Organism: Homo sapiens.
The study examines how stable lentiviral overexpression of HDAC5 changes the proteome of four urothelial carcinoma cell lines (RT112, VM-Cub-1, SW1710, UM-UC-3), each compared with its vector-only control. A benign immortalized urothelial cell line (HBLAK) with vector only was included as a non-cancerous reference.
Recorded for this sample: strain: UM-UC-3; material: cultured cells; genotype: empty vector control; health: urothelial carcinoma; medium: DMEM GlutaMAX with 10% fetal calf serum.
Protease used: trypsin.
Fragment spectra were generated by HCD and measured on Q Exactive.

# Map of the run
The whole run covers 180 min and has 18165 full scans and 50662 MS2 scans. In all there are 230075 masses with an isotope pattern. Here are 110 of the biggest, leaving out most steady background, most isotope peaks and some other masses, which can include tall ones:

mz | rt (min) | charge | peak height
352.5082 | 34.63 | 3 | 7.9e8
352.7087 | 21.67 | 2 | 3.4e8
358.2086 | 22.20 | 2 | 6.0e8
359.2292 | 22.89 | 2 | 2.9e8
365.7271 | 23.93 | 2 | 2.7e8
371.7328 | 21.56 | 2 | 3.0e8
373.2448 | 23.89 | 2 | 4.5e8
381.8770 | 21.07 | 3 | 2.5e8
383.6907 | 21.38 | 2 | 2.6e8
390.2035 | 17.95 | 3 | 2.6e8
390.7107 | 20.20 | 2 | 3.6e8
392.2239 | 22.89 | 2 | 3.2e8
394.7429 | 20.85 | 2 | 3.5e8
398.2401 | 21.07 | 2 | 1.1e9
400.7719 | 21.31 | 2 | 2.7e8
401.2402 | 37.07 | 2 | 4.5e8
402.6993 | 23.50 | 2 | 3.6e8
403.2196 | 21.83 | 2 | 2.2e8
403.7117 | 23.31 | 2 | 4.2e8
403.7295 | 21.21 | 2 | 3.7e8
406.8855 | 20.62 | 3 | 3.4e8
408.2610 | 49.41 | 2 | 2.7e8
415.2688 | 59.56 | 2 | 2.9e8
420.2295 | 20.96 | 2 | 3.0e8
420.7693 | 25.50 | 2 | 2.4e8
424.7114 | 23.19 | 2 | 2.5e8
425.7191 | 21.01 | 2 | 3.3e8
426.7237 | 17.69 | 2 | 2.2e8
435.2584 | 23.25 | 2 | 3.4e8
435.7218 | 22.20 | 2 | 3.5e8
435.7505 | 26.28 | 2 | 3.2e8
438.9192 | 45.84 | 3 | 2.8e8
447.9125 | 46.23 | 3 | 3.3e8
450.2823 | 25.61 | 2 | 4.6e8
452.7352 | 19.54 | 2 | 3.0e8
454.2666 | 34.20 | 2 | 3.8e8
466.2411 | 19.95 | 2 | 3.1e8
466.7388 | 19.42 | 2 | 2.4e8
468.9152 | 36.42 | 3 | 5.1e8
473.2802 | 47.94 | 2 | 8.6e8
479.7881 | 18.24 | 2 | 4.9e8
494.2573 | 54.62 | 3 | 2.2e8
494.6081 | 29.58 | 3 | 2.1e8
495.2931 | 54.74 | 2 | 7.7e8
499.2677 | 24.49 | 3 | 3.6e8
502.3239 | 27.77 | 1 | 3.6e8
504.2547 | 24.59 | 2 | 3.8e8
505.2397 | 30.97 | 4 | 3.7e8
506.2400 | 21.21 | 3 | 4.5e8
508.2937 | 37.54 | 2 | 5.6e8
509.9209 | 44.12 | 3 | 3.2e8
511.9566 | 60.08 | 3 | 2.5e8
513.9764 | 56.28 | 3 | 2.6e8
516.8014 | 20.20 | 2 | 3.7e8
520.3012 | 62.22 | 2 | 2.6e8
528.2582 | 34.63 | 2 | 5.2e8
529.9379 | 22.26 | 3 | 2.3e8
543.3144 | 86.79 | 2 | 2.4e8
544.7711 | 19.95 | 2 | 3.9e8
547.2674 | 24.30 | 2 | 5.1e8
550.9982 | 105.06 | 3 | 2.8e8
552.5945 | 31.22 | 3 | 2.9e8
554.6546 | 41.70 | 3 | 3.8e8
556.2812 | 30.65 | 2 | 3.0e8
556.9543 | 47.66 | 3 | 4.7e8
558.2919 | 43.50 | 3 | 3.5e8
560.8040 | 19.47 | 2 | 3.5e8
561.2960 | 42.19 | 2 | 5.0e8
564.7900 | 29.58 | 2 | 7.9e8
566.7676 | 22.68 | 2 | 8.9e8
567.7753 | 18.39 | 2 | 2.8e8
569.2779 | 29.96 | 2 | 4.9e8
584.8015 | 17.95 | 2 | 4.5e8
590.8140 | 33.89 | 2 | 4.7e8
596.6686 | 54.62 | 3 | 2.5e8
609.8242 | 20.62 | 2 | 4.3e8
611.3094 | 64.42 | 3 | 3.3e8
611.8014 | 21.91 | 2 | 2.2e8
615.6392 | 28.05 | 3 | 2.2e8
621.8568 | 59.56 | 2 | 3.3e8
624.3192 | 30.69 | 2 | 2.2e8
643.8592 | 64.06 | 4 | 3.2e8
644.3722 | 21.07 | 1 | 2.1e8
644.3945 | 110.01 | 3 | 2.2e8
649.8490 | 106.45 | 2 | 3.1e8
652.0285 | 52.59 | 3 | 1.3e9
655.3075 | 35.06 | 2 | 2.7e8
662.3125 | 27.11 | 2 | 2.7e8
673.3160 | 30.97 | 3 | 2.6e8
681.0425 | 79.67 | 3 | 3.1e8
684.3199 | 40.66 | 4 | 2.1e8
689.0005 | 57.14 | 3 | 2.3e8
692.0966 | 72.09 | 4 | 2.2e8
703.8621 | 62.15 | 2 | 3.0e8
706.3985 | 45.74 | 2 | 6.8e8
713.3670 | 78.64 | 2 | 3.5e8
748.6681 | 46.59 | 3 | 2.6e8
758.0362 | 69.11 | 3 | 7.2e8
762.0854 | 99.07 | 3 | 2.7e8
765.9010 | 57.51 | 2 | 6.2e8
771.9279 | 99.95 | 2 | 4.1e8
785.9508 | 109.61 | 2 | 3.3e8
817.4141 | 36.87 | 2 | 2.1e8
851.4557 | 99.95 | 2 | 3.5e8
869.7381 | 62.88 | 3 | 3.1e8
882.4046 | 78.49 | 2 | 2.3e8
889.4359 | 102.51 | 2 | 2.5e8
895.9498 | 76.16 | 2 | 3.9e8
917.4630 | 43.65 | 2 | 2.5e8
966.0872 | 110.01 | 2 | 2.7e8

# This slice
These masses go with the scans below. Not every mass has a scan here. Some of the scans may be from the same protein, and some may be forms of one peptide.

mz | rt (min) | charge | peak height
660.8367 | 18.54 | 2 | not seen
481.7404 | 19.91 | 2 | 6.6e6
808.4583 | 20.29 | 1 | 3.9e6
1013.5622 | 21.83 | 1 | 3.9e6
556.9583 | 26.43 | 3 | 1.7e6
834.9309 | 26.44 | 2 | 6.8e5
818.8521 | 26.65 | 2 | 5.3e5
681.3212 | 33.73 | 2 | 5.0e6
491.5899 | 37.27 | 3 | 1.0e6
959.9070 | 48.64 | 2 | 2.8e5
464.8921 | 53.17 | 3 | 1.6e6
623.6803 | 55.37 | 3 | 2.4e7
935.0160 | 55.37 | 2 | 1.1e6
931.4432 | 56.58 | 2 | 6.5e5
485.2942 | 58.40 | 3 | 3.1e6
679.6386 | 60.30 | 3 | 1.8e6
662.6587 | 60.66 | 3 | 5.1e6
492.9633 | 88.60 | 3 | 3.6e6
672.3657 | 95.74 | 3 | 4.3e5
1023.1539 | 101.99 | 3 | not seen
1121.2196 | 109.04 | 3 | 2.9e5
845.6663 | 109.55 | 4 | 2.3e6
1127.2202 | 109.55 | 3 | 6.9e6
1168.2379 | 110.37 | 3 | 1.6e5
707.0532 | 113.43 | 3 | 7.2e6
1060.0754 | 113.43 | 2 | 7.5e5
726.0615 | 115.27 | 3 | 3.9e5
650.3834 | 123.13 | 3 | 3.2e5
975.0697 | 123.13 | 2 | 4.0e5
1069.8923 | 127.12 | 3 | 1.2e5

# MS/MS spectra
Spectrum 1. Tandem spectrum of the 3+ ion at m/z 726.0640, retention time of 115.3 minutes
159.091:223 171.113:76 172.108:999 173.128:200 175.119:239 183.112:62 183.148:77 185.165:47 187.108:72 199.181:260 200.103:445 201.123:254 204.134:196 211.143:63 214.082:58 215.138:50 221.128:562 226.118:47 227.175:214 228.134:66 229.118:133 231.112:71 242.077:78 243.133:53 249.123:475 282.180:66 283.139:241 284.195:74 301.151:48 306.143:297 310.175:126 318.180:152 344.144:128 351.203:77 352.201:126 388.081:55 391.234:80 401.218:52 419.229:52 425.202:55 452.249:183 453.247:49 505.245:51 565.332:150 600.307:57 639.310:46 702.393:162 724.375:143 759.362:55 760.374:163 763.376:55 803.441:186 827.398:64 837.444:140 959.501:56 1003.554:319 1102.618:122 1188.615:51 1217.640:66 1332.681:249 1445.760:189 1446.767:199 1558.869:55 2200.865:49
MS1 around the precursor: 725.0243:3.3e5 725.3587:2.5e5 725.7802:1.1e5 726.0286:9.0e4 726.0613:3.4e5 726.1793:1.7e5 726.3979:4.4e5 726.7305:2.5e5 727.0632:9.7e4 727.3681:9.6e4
Ions assigned: 204.134 (y2), 351.203 (y3), 452.249 (y4), 565.332 (y5), 702.393 (y6), 803.441 (y7), 1003.554 (y9), 1102.618 (y10), 1217.640 (y11), 1332.681 (y12), 1445.760 (y13), 200.103 (b2), 301.151 (b3), 505.245 (b5), 187.108 (y2-NH3), 283.139 (b3-H2O), 600.307 (b6-H2O), 172.108 (a2), 171.113 (internal GL), 173.128 (internal SL-CO), 183.112 (internal SL-H2O), 199.181 (internal LI-CO), 201.123 (internal SL), 215.138 (internal LT), 221.128 (internal TF-CO), 227.175 (internal LI), 229.118 (internal LD), 231.112 (internal TF-H2O), 249.123 (internal TF), 284.195 (internal GLI), 306.143 (internal TFG), 318.180 (internal FGL), 344.144 (internal LDD), 419.229 (internal TFGL), 453.247 (internal THLT), 1446.767 (y13 isotope)
Proposed peptide: [Carbamidomethyl]-AATFGLILDDVSLTHLTFGK 70%
Protein: Prohibitin 1 (PHB1, P35232), if the peptide is right

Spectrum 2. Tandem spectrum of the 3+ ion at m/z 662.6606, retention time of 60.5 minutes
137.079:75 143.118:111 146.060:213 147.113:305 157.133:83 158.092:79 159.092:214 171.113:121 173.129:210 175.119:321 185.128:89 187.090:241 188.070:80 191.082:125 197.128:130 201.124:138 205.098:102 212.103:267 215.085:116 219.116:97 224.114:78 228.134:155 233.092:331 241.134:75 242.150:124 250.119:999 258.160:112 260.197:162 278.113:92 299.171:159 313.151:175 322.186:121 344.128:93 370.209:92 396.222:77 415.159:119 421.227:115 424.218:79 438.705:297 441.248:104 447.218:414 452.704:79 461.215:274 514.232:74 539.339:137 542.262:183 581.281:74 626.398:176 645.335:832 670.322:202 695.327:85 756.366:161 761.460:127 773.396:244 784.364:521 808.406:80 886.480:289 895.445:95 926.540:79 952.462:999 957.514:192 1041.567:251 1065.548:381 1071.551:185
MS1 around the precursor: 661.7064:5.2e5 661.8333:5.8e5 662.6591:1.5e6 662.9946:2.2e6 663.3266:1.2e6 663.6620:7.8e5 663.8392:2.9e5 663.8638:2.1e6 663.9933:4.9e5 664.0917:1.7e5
Ions assigned: 175.119 (y1), 581.281 (y4), 695.327 (y5), 808.406 (y6), 895.445 (y7), 952.462 (y8), 1065.548 (y9), 542.262 (b5), 670.322 (b6), 784.364 (b7), 461.215 (b8 2+), 158.092 (y1-NH3), 197.128 (b2-CH4SO), 452.704 (b8-NH3 2+), 756.366 (a7), 299.171 (internal AVQ), 159.092 (immonium W)
Proposed peptide: M[Oxidation]IE[Dehydrated]AVQNHIGSLNWGYR 85%
Protein: Thioredoxin reductase 1, cytoplasmic (TXNRD1, Q16881)

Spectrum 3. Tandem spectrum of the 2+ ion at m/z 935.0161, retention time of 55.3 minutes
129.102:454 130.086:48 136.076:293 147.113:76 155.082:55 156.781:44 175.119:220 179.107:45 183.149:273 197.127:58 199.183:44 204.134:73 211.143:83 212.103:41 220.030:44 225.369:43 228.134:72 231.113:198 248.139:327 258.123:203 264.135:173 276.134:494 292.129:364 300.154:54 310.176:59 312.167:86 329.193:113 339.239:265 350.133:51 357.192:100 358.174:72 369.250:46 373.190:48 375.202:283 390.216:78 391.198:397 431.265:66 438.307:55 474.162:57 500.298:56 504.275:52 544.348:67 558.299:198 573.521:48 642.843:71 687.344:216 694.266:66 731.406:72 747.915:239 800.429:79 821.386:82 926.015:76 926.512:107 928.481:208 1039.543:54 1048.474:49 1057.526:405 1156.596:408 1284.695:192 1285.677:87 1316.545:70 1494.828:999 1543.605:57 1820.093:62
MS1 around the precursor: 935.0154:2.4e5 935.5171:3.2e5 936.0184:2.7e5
Ions assigned: 175.119 (y1), 329.193 (y3), 558.299 (y6), 687.344 (y7), 800.429 (y8), 928.481 (y9), 1057.526 (y10), 1156.596 (y11), 1284.695 (y12), 642.843 (y12 2+), 1494.828 (y14), 747.915 (y14 2+), 276.134 (b2), 375.202 (b3), 312.167 (y3-NH3), 258.123 (b2-H2O), 357.192 (b3-H2O), 358.174 (b3-NH3), 248.139 (a2), 926.015 (p-H2O 2+), 926.512 (p-NH3 2+), 155.082 (internal PG), 183.149 (internal PI-CO), 197.127 (internal VP), 211.143 (internal PI), 339.239 (internal PIK), 438.307 (internal VPIK)
Proposed peptide: QFVPIKVEQIEAGTPGR 99%
Protein: Thioredoxin reductase 1, cytoplasmic (TXNRD1, Q16881)

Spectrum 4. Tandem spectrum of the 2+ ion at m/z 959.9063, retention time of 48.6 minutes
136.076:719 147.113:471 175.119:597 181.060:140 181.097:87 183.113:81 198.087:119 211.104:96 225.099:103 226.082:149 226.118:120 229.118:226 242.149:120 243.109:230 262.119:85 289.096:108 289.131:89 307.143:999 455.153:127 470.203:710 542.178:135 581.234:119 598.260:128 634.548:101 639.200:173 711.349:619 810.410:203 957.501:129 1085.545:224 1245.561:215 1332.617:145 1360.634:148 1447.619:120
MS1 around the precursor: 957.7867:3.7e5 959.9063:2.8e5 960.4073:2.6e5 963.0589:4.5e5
Ions assigned: 147.113 (y1), 307.143 (y2), 470.203 (y3), 598.260 (y4), 711.349 (y5), 810.410 (y6), 957.501 (y7), 1085.545 (y9), 1245.561 (y10), 1447.619 (y12), 243.109 (b2), 289.131 (y2-H2O), 581.234 (y4-NH3), 225.099 (b2-H2O), 226.082 (b2-NH3), 455.153 (b4-NH3), 542.178 (b5-NH3), 242.149 (internal LQ), 289.096 (internal C[Carbamidomethyl]GA), 136.076 (immonium Y)
Proposed peptide: QNNDSDC[Carbamidomethyl]GAFVLQYC[Carbamidomethyl]K 99%
Protein: Sentrin-specific protease 3 (SENP3, Q9H4L4)

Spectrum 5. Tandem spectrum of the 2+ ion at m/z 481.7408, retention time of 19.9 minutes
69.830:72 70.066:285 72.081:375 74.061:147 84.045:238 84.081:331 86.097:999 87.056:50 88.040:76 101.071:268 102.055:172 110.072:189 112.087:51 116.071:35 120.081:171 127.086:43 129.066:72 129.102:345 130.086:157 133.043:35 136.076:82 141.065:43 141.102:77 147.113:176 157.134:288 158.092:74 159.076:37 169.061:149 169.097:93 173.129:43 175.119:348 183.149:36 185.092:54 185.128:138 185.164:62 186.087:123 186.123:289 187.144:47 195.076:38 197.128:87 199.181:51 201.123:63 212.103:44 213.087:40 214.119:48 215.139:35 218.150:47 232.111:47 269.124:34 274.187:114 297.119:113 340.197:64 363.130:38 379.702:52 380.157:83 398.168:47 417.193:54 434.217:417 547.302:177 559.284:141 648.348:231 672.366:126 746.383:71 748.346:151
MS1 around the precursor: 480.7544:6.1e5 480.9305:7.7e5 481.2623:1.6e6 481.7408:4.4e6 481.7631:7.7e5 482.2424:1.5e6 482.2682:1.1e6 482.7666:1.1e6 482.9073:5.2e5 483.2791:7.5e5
Ions assigned: 175.119 (y1), 274.187 (y2), 434.217 (y3), 547.302 (y4), 648.348 (y5), 158.092 (y1-NH3), 417.193 (y3-NH3), 379.702 (y6-H2O 2+), 169.061 (b2-H2O), 297.119 (b3-H2O), 398.168 (b4-H2O), 102.055 (a1), 159.076 (a2), 72.081 (immonium V), 74.061 (immonium T), 84.045 (immonium E-H2O), 86.097 (immonium L/I), 101.071 (immonium Q), 112.087 (immonium R-NH3), 133.043 (immonium C(cam))
Proposed peptide: EGQTIC[Carbamidomethyl]VR 99%
Protein: Protein arginine N-methyltransferase 5 (PRMT5, O14744)

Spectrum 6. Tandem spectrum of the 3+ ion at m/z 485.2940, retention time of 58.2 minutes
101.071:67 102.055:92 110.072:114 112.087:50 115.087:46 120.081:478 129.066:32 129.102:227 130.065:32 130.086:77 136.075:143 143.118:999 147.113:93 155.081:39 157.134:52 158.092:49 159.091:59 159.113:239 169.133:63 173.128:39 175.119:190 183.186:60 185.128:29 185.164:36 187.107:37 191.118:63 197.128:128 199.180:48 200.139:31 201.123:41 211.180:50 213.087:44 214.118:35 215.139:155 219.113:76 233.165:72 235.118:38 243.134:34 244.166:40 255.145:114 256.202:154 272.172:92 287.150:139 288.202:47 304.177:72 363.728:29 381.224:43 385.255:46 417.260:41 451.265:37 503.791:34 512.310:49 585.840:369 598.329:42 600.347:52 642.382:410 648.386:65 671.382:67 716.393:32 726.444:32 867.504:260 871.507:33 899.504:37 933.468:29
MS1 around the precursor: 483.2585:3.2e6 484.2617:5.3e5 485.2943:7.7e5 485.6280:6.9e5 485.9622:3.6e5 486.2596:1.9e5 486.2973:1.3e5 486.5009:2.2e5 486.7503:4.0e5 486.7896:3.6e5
Ions assigned: 175.119 (y1), 272.172 (y2), 385.255 (y3), 600.347 (y5), 671.382 (y6), 867.504 (y8), 512.310 (y9 2+), 585.840 (y10 2+), 642.382 (y11 2+), 158.092 (y1-NH3), 255.145 (y2-NH3), 503.791 (y9-NH3 2+), 143.118 (a1), 256.202 (a2), 169.133 (internal PV-CO), 197.128 (internal PV), 304.177 (internal FR), 417.260 (internal LFR), 101.071 (immonium Q), 112.087 (immonium R-NH3), 120.081 (immonium F)
Proposed peptide: [Carbamidomethyl]-ILFRPVASQLPR 90%
Protein: Prohibitin 1 (PHB1, P35232)

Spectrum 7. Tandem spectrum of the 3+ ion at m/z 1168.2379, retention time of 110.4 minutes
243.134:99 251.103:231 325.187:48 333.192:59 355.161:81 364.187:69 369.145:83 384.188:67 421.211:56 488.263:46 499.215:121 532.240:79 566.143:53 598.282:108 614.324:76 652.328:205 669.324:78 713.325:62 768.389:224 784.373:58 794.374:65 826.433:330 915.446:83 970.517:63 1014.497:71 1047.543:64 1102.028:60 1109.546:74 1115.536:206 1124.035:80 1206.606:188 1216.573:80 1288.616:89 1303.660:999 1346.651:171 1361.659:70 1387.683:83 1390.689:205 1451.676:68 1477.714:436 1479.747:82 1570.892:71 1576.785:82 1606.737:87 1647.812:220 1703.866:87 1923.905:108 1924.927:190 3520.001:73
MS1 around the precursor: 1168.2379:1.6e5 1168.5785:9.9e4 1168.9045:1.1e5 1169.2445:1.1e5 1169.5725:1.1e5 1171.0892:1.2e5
Ions assigned: 826.433 (y6), 1109.546 (y9), 1206.606 (y10), 1303.660 (y11), 652.328 (y11 2+), 1390.689 (y12), 1477.714 (y13), 1576.785 (y14), 1647.812 (y15), 1923.905 (y17), 1047.543 (y19 2+), 251.103 (b2), 364.187 (b3), 713.325 (b6), 1288.616 (y24-H2O 2+), 532.240 (b5-H2O), 794.374 (b7-H2O), 243.134 (internal IE), 384.188 (internal PSQA), 499.215 (internal PSQAD), 598.282 (internal PSQADV)
Proposed peptide: SYIEGYVPSQADVAVFEAVSSPPPADLC[Carbamidomethyl]H[Carbamidomethyl]ALR 35%
Protein: Elongation factor 1-beta (EEF1B2, P24534), if the peptide is right

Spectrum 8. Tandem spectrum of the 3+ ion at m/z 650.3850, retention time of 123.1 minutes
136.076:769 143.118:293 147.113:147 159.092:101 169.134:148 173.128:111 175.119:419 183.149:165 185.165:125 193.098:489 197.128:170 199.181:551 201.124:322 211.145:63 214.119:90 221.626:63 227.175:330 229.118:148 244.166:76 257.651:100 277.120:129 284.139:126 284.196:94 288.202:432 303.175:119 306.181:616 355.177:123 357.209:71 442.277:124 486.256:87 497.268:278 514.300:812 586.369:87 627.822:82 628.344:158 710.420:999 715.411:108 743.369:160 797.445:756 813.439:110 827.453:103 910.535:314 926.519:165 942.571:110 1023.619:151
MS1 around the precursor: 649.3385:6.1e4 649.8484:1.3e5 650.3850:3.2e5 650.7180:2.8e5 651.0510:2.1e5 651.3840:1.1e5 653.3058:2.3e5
Ions assigned: 175.119 (y1), 288.202 (y2), 514.300 (y4), 257.651 (y4 2+), 710.420 (y6), 797.445 (y7), 910.535 (y8), 1023.619 (y9), 227.175 (b2), 284.196 (b3), 827.453 (b8), 926.519 (b9), 497.268 (y4-NH3), 199.181 (a2), 169.134 (internal PV-CO), 173.128 (internal SL-CO), 197.128 (internal PV), 201.124 (internal SL), 229.118 (internal LD)
Proposed peptide: LLGSLDEVVLLSPVPELR 99%
Protein: Anaphase-promoting complex subunit 1 (ANAPC1, Q9H1A4)

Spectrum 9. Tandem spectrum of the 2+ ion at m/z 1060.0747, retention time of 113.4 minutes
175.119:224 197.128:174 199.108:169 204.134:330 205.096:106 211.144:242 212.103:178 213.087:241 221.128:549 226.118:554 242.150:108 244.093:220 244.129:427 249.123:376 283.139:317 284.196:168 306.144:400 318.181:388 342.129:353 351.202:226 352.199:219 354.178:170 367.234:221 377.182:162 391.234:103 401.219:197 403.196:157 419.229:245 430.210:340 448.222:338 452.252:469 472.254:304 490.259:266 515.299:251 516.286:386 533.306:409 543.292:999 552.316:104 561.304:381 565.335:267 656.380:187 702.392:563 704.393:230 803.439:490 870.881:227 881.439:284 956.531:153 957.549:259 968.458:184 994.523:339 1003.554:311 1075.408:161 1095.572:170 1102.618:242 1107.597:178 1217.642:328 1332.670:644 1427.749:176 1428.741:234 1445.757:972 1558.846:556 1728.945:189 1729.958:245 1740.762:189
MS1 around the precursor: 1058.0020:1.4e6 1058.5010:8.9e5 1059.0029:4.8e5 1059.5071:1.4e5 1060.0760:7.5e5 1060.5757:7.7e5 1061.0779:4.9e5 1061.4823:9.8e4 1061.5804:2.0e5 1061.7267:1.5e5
Ions assigned: 204.134 (y2), 351.202 (y3), 452.252 (y4), 565.335 (y5), 702.392 (y6), 803.439 (y7), 1003.554 (y9), 1102.618 (y10), 1217.642 (y11), 1332.670 (y12), 1445.757 (y13), 1558.846 (y14), 1728.945 (y16), 244.129 (b3), 448.222 (b5), 561.304 (b6), 1427.749 (y13-H2O), 1428.741 (y13-NH3), 226.118 (b3-H2O), 430.210 (b5-H2O), 543.292 (b6-H2O), 656.380 (b7-H2O), 533.306 (a6), 205.096 (internal FG), 221.128 (internal TF-CO), 249.123 (internal TF), 284.196 (internal GLI), 306.144 (internal TFG), 318.181 (internal FGL), 352.199 (internal LTH), 377.182 (internal ATFG), 419.229 (internal TFGL), 1729.958 (y16 isotope)
Proposed peptide: AATFGLILDDVSLTHLTFGK 99%
Protein: Prohibitin 1 (PHB1, P35232)

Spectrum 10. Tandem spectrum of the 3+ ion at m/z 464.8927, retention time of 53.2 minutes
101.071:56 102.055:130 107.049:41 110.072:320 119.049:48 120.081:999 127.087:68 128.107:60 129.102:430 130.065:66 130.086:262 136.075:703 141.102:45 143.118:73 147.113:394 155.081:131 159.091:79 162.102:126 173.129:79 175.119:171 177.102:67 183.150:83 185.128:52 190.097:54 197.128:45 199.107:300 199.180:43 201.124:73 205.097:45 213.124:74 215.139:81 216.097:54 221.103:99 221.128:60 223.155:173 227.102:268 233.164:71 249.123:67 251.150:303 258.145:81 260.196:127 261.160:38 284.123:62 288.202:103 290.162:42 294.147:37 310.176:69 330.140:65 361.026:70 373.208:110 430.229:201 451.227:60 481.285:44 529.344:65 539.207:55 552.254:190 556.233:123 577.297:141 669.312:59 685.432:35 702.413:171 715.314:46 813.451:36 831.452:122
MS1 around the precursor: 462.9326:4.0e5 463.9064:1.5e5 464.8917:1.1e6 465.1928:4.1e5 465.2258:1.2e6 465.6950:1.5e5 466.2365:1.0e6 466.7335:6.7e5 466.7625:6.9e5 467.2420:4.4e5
Ions assigned: 147.113 (y1), 373.208 (y3), 430.229 (y4), 577.297 (y5), 251.150 (b2), 552.254 (b4), 715.314 (b5), 129.102 (y1-H2O), 130.086 (y1-NH3), 258.145 (y2-H2O), 223.155 (a2), 127.087 (internal GP-CO), 155.081 (internal GP), 177.102 (internal FG-CO), 199.107 (internal PE-CO), 205.097 (internal FG), 221.128 (internal TF-CO), 227.102 (internal PE), 249.123 (internal TF), 284.123 (internal GPE), 102.055 (immonium E), 110.072 (immonium H), 120.081 (immonium F), 136.075 (immonium Y), 159.091 (immonium W)
Proposed peptide: HLWDYTFGPEK 99%
Protein: Actin-related protein 2 (ACTR2, P61160)

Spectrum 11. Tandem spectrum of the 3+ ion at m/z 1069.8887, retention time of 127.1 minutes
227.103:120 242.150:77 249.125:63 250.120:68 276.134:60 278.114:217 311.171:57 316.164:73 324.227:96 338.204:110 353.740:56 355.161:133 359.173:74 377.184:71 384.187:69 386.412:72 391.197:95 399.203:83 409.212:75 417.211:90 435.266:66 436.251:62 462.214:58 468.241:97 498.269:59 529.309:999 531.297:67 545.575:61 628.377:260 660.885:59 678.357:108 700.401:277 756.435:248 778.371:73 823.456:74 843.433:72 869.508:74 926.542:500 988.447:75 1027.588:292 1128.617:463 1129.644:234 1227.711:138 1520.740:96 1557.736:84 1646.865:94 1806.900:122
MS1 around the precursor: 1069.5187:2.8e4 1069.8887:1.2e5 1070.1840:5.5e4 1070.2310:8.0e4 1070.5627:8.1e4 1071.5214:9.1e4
Ions assigned: 529.309 (y5), 628.377 (y6), 756.435 (y7), 869.508 (y8), 435.266 (y8 2+), 926.542 (y9), 1027.588 (y10), 1128.617 (y11), 1227.711 (y12), 1646.865 (y16), 1806.900 (y17), 249.125 (b2), 377.184 (b3), 700.401 (b6), 359.173 (b3-H2O), 242.150 (internal LQ), 276.134 (internal FQ), 316.164 (internal PAF), 324.227 (internal PLL), 417.211 (internal PAFT)
Proposed peptide: FTQPLLPAFTVWC[Carbamidomethyl]GSFQVTTGLQVPSAVR 90%
Protein: Fibronectin type III and SPRY domain-containing protein 1 (FSD1, Q9BTV5)

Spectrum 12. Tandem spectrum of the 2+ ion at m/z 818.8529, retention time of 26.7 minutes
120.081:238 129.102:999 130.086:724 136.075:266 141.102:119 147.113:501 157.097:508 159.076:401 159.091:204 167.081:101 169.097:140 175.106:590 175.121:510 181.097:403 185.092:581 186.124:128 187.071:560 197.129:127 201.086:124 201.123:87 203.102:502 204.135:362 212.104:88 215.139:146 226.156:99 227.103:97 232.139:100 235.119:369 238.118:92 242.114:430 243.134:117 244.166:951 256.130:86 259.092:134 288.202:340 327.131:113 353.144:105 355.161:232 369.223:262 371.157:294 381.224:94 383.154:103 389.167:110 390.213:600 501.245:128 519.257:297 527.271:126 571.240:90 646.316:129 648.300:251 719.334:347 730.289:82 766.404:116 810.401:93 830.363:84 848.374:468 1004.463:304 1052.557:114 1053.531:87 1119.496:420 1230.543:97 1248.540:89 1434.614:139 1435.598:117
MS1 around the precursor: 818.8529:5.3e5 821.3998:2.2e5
Ions assigned: 147.113 (y1), 204.135 (y2), 390.213 (y3), 519.257 (y4), 648.300 (y5), 719.334 (y6), 848.374 (y7), 1004.463 (y9), 1119.496 (y10), 1248.540 (y11), 1434.614 (y13), 203.102 (b2), 389.167 (b4), 129.102 (y1-H2O), 130.086 (y1-NH3), 186.124 (y2-H2O), 501.245 (y4-H2O), 830.363 (y7-H2O), 1230.543 (y11-H2O), 185.092 (b2-H2O), 242.114 (b3-H2O), 371.157 (b4-H2O), 175.106 (a2), 157.097 (internal GV), 159.076 (internal TG), 187.071 (internal GE), 201.086 (internal EA), 259.092 (internal EE), 159.091 (immonium W)
Proposed peptide: TTGEEN[Deamidated]GVEAEEWGK 99%
Protein: Dynamin-1-like protein (DNM1L, O00429)

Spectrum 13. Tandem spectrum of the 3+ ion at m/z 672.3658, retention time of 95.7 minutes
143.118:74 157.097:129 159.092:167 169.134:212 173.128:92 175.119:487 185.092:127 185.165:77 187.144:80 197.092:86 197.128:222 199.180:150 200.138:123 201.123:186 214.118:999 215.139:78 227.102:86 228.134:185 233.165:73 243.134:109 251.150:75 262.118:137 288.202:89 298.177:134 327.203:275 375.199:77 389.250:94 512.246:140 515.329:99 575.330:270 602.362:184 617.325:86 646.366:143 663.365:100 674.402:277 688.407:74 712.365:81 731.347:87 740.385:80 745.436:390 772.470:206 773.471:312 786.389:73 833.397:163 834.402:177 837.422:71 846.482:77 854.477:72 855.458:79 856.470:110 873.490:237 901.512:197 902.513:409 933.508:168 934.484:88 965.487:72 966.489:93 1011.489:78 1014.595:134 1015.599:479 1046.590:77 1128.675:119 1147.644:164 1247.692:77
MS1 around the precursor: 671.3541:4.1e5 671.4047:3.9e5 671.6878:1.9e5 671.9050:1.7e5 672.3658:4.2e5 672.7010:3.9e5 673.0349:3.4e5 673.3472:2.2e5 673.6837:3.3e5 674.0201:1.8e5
Ions assigned: 175.119 (y1), 288.202 (y2), 389.250 (y3), 575.330 (y4), 688.407 (y5), 745.436 (y6), 873.490 (y7), 185.092 (b2), 856.470 (y7-NH3), 837.422 (b8-H2O), 1011.489 (b10-H2O), 712.365 (b14-NH3 2+), 157.097 (a2), 159.092 (immonium W)
Proposed peptide: SPVFSHLSSSLQGLWTIR 99%
Protein: ATP-binding cassette sub-family C member 4 (ABCC4, O15439)
Another precursor seems to contribute: VNILEVASGAVLR (2+, m/z 670.90): 214.118 (b2), 327.203 (b3), 515.329 (y5), 602.362 (y6), 772.470 (y8), 901.512 (y9), 1014.595 (y10)

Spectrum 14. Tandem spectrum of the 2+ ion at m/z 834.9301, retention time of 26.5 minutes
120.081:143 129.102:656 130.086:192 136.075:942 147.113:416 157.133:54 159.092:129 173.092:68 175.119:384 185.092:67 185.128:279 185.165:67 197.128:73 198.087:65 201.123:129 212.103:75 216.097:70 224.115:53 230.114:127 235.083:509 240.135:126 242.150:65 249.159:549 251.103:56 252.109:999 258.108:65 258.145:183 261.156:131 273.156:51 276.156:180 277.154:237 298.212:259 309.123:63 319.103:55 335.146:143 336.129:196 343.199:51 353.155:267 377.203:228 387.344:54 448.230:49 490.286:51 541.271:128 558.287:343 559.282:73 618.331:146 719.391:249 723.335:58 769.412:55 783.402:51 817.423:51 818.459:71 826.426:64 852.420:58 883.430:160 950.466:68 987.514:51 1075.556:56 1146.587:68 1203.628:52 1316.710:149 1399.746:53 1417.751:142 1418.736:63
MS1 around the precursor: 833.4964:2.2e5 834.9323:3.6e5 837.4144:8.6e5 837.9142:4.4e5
Ions assigned: 147.113 (y1), 276.156 (y2), 377.203 (y3), 490.286 (y4), 719.391 (y6), 818.459 (y7), 1075.556 (y9), 1203.628 (y10), 1316.710 (y11), 1417.751 (y12), 252.109 (b2), 353.155 (b3), 723.335 (b6), 950.466 (b8), 129.102 (y1-H2O), 130.086 (y1-NH3), 258.145 (y2-H2O), 1399.746 (y12-H2O), 235.083 (b2-NH3), 335.146 (b3-H2O), 336.129 (b3-NH3), 448.230 (b4-H2O), 224.115 (a2), 201.123 (internal VT), 212.103 (internal TQ-H2O), 230.114 (internal TQ), 242.150 (internal LQ), 258.108 (internal QE), 343.199 (internal TLQ)
Proposed peptide: NHTLQEQVTQLTEK 99%
Protein: Early endosome antigen 1 (EEA1, Q15075)

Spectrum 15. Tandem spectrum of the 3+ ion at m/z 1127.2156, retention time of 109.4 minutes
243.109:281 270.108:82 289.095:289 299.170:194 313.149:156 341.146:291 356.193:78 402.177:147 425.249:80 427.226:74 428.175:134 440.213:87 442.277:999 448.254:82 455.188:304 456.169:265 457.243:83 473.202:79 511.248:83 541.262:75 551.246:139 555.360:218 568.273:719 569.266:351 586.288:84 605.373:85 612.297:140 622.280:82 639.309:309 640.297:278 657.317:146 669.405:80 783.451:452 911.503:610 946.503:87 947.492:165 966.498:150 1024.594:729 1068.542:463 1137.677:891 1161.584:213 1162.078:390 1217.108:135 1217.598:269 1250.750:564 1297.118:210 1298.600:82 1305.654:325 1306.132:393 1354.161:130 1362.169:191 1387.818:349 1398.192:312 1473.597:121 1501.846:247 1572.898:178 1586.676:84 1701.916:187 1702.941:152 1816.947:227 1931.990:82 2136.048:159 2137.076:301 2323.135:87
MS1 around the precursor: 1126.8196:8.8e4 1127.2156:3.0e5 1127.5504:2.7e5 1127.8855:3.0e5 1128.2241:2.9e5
Ions assigned: 442.277 (y4), 555.360 (y5), 669.405 (y6), 783.451 (y7), 911.503 (y8), 1024.594 (y9), 1137.677 (y10), 1250.750 (y11), 1387.818 (y12), 1501.846 (y13), 1572.898 (y14), 1701.916 (y15), 1816.947 (y16), 1931.990 (y17), 966.498 (y17 2+), 2136.048 (y19), 1068.542 (y19 2+), 1161.584 (y20 2+), 1362.169 (y23 2+), 473.202 (b5), 586.288 (b6), 657.317 (b7), 425.249 (y4-NH3), 1217.108 (y21-NH3 2+), 1297.118 (y22-NH3 2+), 270.108 (b3-H2O), 341.146 (b4-H2O), 455.188 (b5-H2O), 456.169 (b5-NH3), 568.273 (b6-H2O), 569.266 (b6-NH3), 639.309 (b7-H2O), 640.297 (b7-NH3), 243.109 (internal QN), 289.095 (internal C[Carbamidomethyl]Q), 299.170 (internal ANL), 356.193 (internal LQN), 402.177 (internal IC[Carbamidomethyl]Q), 1162.078 (y20 2+ isotope)
Proposed peptide: ETGANLAIC[Carbamidomethyl]QWGFDDEANHLLLQNNLPAVR 90%
Protein: T-complex protein 1 subunit epsilon (CCT5, P48643)

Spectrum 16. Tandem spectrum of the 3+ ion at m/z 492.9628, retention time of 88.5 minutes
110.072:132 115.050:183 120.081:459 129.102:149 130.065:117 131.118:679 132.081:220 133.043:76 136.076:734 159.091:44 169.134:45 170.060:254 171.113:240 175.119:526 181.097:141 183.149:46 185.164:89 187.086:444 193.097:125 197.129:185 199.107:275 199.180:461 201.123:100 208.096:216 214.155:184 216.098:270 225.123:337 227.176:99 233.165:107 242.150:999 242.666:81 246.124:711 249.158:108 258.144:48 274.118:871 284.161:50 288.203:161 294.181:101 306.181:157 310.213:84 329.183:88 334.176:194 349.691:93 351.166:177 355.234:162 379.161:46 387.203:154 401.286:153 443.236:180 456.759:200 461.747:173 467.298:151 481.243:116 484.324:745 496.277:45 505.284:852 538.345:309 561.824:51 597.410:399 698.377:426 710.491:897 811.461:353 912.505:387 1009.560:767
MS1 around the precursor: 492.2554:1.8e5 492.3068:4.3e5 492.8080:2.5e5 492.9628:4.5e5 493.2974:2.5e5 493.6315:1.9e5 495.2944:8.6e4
Ions assigned: 175.119 (y1), 288.203 (y2), 401.286 (y3), 538.345 (y4), 698.377 (y5), 349.691 (y5 2+), 811.461 (y6), 912.505 (y7), 456.759 (y7 2+), 1009.560 (y8), 505.284 (y8 2+), 561.824 (y9 2+), 242.150 (b2), 355.234 (b3), 496.277 (y8-H2O 2+), 225.123 (b2-NH3), 214.155 (a2), 110.072 (immonium H), 133.043 (immonium C(cam))
Proposed peptide: LQIIPTLC[Carbamidomethyl]HLLR 99%
Protein: Gasdermin-E (GSDME, O60443)
Another precursor seems to contribute: SWLLPVIR (2+, m/z 492.31): 274.118 (b2), 387.203 (b3), 484.324 (y4), 597.410 (y5), 710.491 (y6)

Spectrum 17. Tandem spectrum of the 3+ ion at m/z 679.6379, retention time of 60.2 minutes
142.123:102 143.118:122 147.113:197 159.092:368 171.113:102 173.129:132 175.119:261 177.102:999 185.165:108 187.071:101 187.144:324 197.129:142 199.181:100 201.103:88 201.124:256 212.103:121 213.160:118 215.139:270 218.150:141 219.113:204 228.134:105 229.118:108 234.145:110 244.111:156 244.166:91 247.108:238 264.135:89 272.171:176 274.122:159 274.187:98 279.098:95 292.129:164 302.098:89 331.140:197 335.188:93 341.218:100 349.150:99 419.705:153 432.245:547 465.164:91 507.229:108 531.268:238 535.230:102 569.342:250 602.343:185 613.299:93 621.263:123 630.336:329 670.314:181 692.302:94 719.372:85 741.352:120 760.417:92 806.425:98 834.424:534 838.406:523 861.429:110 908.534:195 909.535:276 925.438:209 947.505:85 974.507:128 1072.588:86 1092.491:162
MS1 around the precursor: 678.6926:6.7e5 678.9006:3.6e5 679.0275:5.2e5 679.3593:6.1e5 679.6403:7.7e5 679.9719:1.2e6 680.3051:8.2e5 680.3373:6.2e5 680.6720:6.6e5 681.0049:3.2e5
Ions assigned: 147.113 (y1), 218.150 (y2), 613.299 (y5), 670.314 (y6), 741.352 (y7), 838.406 (y8), 419.705 (y8 2+), 925.438 (y9), 292.129 (b2), 349.150 (b3), 535.230 (b4), 201.124 (y2-NH3), 274.122 (b2-H2O), 331.140 (b3-H2O), 177.102 (a1), 264.135 (a2), 302.098 (internal DAD), 465.164 (internal YDAD), 621.263 (internal PAGHEE), 159.092 (immonium W)
Proposed peptide: [Carbamidomethyl]-FSGWYDADLSPAGHEEAK 75%
Protein: Phosphoglycerate mutase 1 (PGAM1, P18669), if the peptide is right

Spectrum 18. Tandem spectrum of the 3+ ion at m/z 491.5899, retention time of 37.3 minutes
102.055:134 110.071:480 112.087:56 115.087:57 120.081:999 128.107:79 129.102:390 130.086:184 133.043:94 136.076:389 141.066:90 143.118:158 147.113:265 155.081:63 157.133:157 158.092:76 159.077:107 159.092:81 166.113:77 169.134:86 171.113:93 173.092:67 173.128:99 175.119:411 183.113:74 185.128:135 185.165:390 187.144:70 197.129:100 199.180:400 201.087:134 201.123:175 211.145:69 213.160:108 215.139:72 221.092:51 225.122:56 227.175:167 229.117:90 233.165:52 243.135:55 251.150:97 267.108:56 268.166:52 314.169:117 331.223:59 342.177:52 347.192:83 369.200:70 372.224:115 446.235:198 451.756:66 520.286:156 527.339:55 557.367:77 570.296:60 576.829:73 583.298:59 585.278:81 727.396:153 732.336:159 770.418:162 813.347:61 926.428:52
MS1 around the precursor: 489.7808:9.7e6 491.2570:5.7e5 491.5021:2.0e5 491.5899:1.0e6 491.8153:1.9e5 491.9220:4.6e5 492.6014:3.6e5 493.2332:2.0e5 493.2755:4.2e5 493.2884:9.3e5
Ions assigned: 175.119 (y1), 369.200 (y2), 585.278 (y4), 732.336 (y5), 213.160 (b2), 158.092 (y1-NH3), 185.165 (a2), 102.055 (immonium E), 110.071 (immonium H), 112.087 (immonium R-NH3), 120.081 (immonium F)
Proposed peptide: IVLDNSVFSEH[Carbamidomethyl]R 40%
Protein: Clathrin heavy chain 1 (CLTC, Q00610) (or a close relative), if the peptide is right

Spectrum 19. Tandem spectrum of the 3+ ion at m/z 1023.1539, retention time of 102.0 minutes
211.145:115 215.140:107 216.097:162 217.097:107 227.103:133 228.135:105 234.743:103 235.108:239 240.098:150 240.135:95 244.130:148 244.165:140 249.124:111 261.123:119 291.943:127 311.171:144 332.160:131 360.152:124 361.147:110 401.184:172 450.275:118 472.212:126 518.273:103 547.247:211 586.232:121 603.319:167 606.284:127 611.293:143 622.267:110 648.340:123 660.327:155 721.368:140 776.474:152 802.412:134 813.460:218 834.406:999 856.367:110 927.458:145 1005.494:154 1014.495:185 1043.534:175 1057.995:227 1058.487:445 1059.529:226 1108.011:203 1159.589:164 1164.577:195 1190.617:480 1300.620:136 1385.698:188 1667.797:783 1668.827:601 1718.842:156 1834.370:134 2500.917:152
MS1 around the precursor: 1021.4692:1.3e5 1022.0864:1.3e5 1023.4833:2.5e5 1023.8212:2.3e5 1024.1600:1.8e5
Ions assigned: 603.319 (y4), 813.460 (y6), 1043.534 (y8), 1190.617 (y9), 721.368 (y11 2+), 1667.797 (y13), 834.406 (y13 2+), 927.458 (y15 2+), 1014.495 (y17 2+), 1057.995 (y18 2+), 235.108 (b2), 217.097 (b2-H2O), 622.267 (b6-H2O), 360.152 (internal SGNT), 1058.487 (y18 2+ isotope)
Proposed peptide: FSFSGNTLVSSSADPEGH[Carbamidomethyl]FETPIWIER 35%
Protein: Neutral alpha-glucosidase AB (GANAB, Q14697), if the peptide is right

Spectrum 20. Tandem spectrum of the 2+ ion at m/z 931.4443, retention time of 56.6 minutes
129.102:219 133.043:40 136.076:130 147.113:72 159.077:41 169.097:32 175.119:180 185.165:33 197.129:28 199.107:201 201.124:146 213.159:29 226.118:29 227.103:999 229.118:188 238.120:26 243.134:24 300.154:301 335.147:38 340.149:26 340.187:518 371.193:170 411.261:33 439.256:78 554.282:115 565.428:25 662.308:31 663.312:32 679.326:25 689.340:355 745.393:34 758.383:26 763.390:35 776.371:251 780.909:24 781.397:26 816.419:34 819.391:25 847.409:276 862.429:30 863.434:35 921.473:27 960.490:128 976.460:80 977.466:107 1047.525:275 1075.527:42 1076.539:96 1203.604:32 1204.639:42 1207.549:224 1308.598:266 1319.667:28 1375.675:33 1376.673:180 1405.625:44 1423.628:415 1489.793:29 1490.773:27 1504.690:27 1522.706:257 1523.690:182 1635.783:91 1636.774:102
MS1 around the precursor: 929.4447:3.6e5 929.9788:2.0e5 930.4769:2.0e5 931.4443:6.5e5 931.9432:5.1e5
Ions assigned: 175.119 (y1), 335.147 (y2), 689.340 (y6), 776.371 (y7), 847.409 (y8), 960.490 (y9), 1047.525 (y10), 1207.549 (y11), 1308.598 (y12), 1423.628 (y13), 1522.706 (y14), 1635.783 (y15), 227.103 (b2), 340.187 (b3), 439.256 (b4), 554.282 (b5), 1405.625 (y13-H2O), 1504.690 (y14-H2O), 199.107 (a2), 411.261 (a4), 159.077 (internal AS), 169.097 (internal PA), 185.165 (internal IV-CO), 201.124 (internal SL), 213.159 (internal IV), 243.134 (internal EI), 133.043 (immonium C(cam)), 1636.774 (y15 isotope)
Proposed peptide: PEIVDTC[Carbamidomethyl]SLASPASVC[Carbamidomethyl]R 99%
Protein: Leukotriene A-4 hydrolase (LTA4H, P09960)

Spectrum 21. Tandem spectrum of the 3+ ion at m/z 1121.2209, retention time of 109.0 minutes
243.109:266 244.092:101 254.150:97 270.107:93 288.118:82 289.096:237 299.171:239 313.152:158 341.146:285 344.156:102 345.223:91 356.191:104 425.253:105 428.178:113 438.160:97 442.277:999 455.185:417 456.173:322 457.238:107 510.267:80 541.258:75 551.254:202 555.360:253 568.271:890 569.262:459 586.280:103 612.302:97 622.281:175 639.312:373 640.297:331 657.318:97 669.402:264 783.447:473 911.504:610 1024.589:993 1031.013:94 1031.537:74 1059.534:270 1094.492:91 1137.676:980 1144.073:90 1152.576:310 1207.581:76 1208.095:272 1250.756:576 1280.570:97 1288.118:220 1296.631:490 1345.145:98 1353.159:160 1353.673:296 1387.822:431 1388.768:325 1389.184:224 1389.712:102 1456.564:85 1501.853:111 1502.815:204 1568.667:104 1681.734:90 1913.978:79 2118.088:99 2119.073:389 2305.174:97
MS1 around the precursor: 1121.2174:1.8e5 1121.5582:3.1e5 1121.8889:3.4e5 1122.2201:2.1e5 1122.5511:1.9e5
Ions assigned: 345.223 (y3), 442.277 (y4), 555.360 (y5), 669.402 (y6), 783.447 (y7), 911.504 (y8), 1024.589 (y9), 1137.676 (y10), 1250.756 (y11), 1387.822 (y12), 1501.853 (y13), 1913.978 (y17), 1031.013 (y18 2+), 2118.088 (y19), 1059.534 (y19 2+), 1152.576 (y20 2+), 1296.631 (y22 2+), 1353.159 (y23 2+), 288.118 (b3), 586.280 (b6), 657.318 (b7), 425.253 (y4-NH3), 1144.073 (y20-NH3 2+), 1208.095 (y21-NH3 2+), 1288.118 (y22-NH3 2+), 270.107 (b3-H2O), 341.146 (b4-H2O), 455.185 (b5-H2O), 456.173 (b5-NH3), 568.271 (b6-H2O), 569.262 (b6-NH3), 639.312 (b7-H2O), 640.297 (b7-NH3), 243.109 (internal QN), 289.096 (internal C[Carbamidomethyl]Q), 299.171 (internal ANL), 344.156 (internal TGAN), 356.191 (internal LQN), 1353.673 (y23 2+ isotope)
Proposed peptide: ETGANLAIC[Carbamidomethyl]QWGFD[Dehydrated]DEANHLLLQNNLPAVR 35%; else ETGANLAIC[Carbamidomethyl]QWGFDD[Dehydrated]EANHLLLQNNLPAVR 35%; else ETGANLAIC[Carbamidomethyl]QWGFDDE[Dehydrated]ANHLLLQNNLPAVR 20%
Protein: T-complex protein 1 subunit epsilon (CCT5, P48643)

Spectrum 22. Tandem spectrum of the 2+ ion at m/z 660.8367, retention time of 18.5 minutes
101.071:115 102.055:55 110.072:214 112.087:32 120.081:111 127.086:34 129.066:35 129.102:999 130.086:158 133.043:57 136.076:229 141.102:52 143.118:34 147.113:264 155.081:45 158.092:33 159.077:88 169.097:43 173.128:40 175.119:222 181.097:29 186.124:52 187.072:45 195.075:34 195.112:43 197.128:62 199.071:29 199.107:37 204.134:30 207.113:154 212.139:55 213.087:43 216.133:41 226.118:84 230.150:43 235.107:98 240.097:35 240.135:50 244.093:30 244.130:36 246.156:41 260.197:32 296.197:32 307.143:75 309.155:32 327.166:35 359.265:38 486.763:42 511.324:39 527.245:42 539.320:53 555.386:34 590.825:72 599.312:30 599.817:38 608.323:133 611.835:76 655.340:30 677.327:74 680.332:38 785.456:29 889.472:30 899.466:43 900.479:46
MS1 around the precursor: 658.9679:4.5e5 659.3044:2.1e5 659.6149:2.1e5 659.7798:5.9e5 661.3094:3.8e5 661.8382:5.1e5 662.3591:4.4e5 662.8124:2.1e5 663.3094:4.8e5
Ions assigned: 147.113 (y1), 307.143 (y2), 677.327 (y5), 889.472 (y7), 244.130 (b2), 129.102 (y1-H2O), 130.086 (y1-NH3), 226.118 (b2-H2O), 216.133 (a2), 101.071 (immonium Q), 102.055 (immonium E), 133.043 (immonium C(cam))
Proposed peptide: DKM[Carbamidomethyl]LVIEQC[Carbamidomethyl]K 70%
Protein: T-complex protein 1 subunit epsilon (CCT5, P48643), if the peptide is right

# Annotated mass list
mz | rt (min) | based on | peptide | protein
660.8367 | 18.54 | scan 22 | DKM[Carbamidomethyl]LVIEQC[Carbamidomethyl]K (uncertain) | CCT5, if the peptide is right
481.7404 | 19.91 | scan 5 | EGQTIC[Carbamidomethyl]VR | PRMT5
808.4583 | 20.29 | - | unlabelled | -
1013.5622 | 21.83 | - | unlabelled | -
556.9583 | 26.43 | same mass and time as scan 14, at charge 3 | NHTLQEQVTQLTEK | EEA1
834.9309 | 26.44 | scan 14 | NHTLQEQVTQLTEK | EEA1
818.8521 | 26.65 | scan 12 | TTGEEN[Deamidated]GVEAEEWGK | DNM1L
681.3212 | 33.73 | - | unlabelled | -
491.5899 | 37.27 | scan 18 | IVLDNSVFSEH[Carbamidomethyl]R (only a guess) | CLTC (or a close relative), if the peptide is right
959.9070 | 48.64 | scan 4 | QNNDSDC[Carbamidomethyl]GAFVLQYC[Carbamidomethyl]K | SENP3
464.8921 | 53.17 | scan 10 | HLWDYTFGPEK | ACTR2
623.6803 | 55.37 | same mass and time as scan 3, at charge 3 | QFVPIKVEQIEAGTPGR | TXNRD1
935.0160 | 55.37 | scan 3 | QFVPIKVEQIEAGTPGR | TXNRD1
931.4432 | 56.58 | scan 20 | PEIVDTC[Carbamidomethyl]SLASPASVC[Carbamidomethyl]R | LTA4H
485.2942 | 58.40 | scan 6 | [Carbamidomethyl]-ILFRPVASQLPR | PHB1
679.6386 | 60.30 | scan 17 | [Carbamidomethyl]-FSGWYDADLSPAGHEEAK (uncertain) | PGAM1, if the peptide is right
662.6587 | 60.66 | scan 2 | M[Oxidation]IE[Dehydrated]AVQNHIGSLNWGYR | TXNRD1
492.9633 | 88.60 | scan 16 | LQIIPTLC[Carbamidomethyl]HLLR | GSDME
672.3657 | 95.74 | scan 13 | SPVFSHLSSSLQGLWTIR | ABCC4
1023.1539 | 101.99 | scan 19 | FSFSGNTLVSSSADPEGH[Carbamidomethyl]FETPIWIER (only a guess) | GANAB, if the peptide is right
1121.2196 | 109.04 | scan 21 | ETGANLAIC[Carbamidomethyl]QWGFD[Dehydrated]DEANHLLLQNNLPAVR (site uncertain) | CCT5
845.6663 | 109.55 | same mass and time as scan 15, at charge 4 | ETGANLAIC[Carbamidomethyl]QWGFDDEANHLLLQNNLPAVR | CCT5
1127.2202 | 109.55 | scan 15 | ETGANLAIC[Carbamidomethyl]QWGFDDEANHLLLQNNLPAVR | CCT5
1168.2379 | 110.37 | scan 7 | SYIEGYVPSQADVAVFEAVSSPPPADLC[Carbamidomethyl]H[Carbamidomethyl]ALR (only a guess) | EEF1B2, if the peptide is right
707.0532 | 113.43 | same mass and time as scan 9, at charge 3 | AATFGLILDDVSLTHLTFGK | PHB1
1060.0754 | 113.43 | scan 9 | AATFGLILDDVSLTHLTFGK | PHB1
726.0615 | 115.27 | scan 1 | [Carbamidomethyl]-AATFGLILDDVSLTHLTFGK (uncertain) | PHB1, if the peptide is right
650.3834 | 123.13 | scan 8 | LLGSLDEVVLLSPVPELR | ANAPC1
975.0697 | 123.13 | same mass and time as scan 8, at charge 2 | LLGSLDEVVLLSPVPELR | ANAPC1
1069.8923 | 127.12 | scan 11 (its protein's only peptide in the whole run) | FTQPLLPAFTVWC[Carbamidomethyl]GSFQVTTGLQVPSAVR | FSD1 (rests on one peptide)

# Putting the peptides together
- Scans 2 and 3: 2 peptides of Thioredoxin reductase 1, cytoplasmic (TXNRD1, Q16881). These scans cover residues 251-267 and 400-416 of its 649 residues.
- Scans 6 and 9: 2 peptides of Prohibitin 1 (PHB1, P35232). These scans cover residues 94-105 and 158-177 of its 272 residues. Scan 1 may belong here too.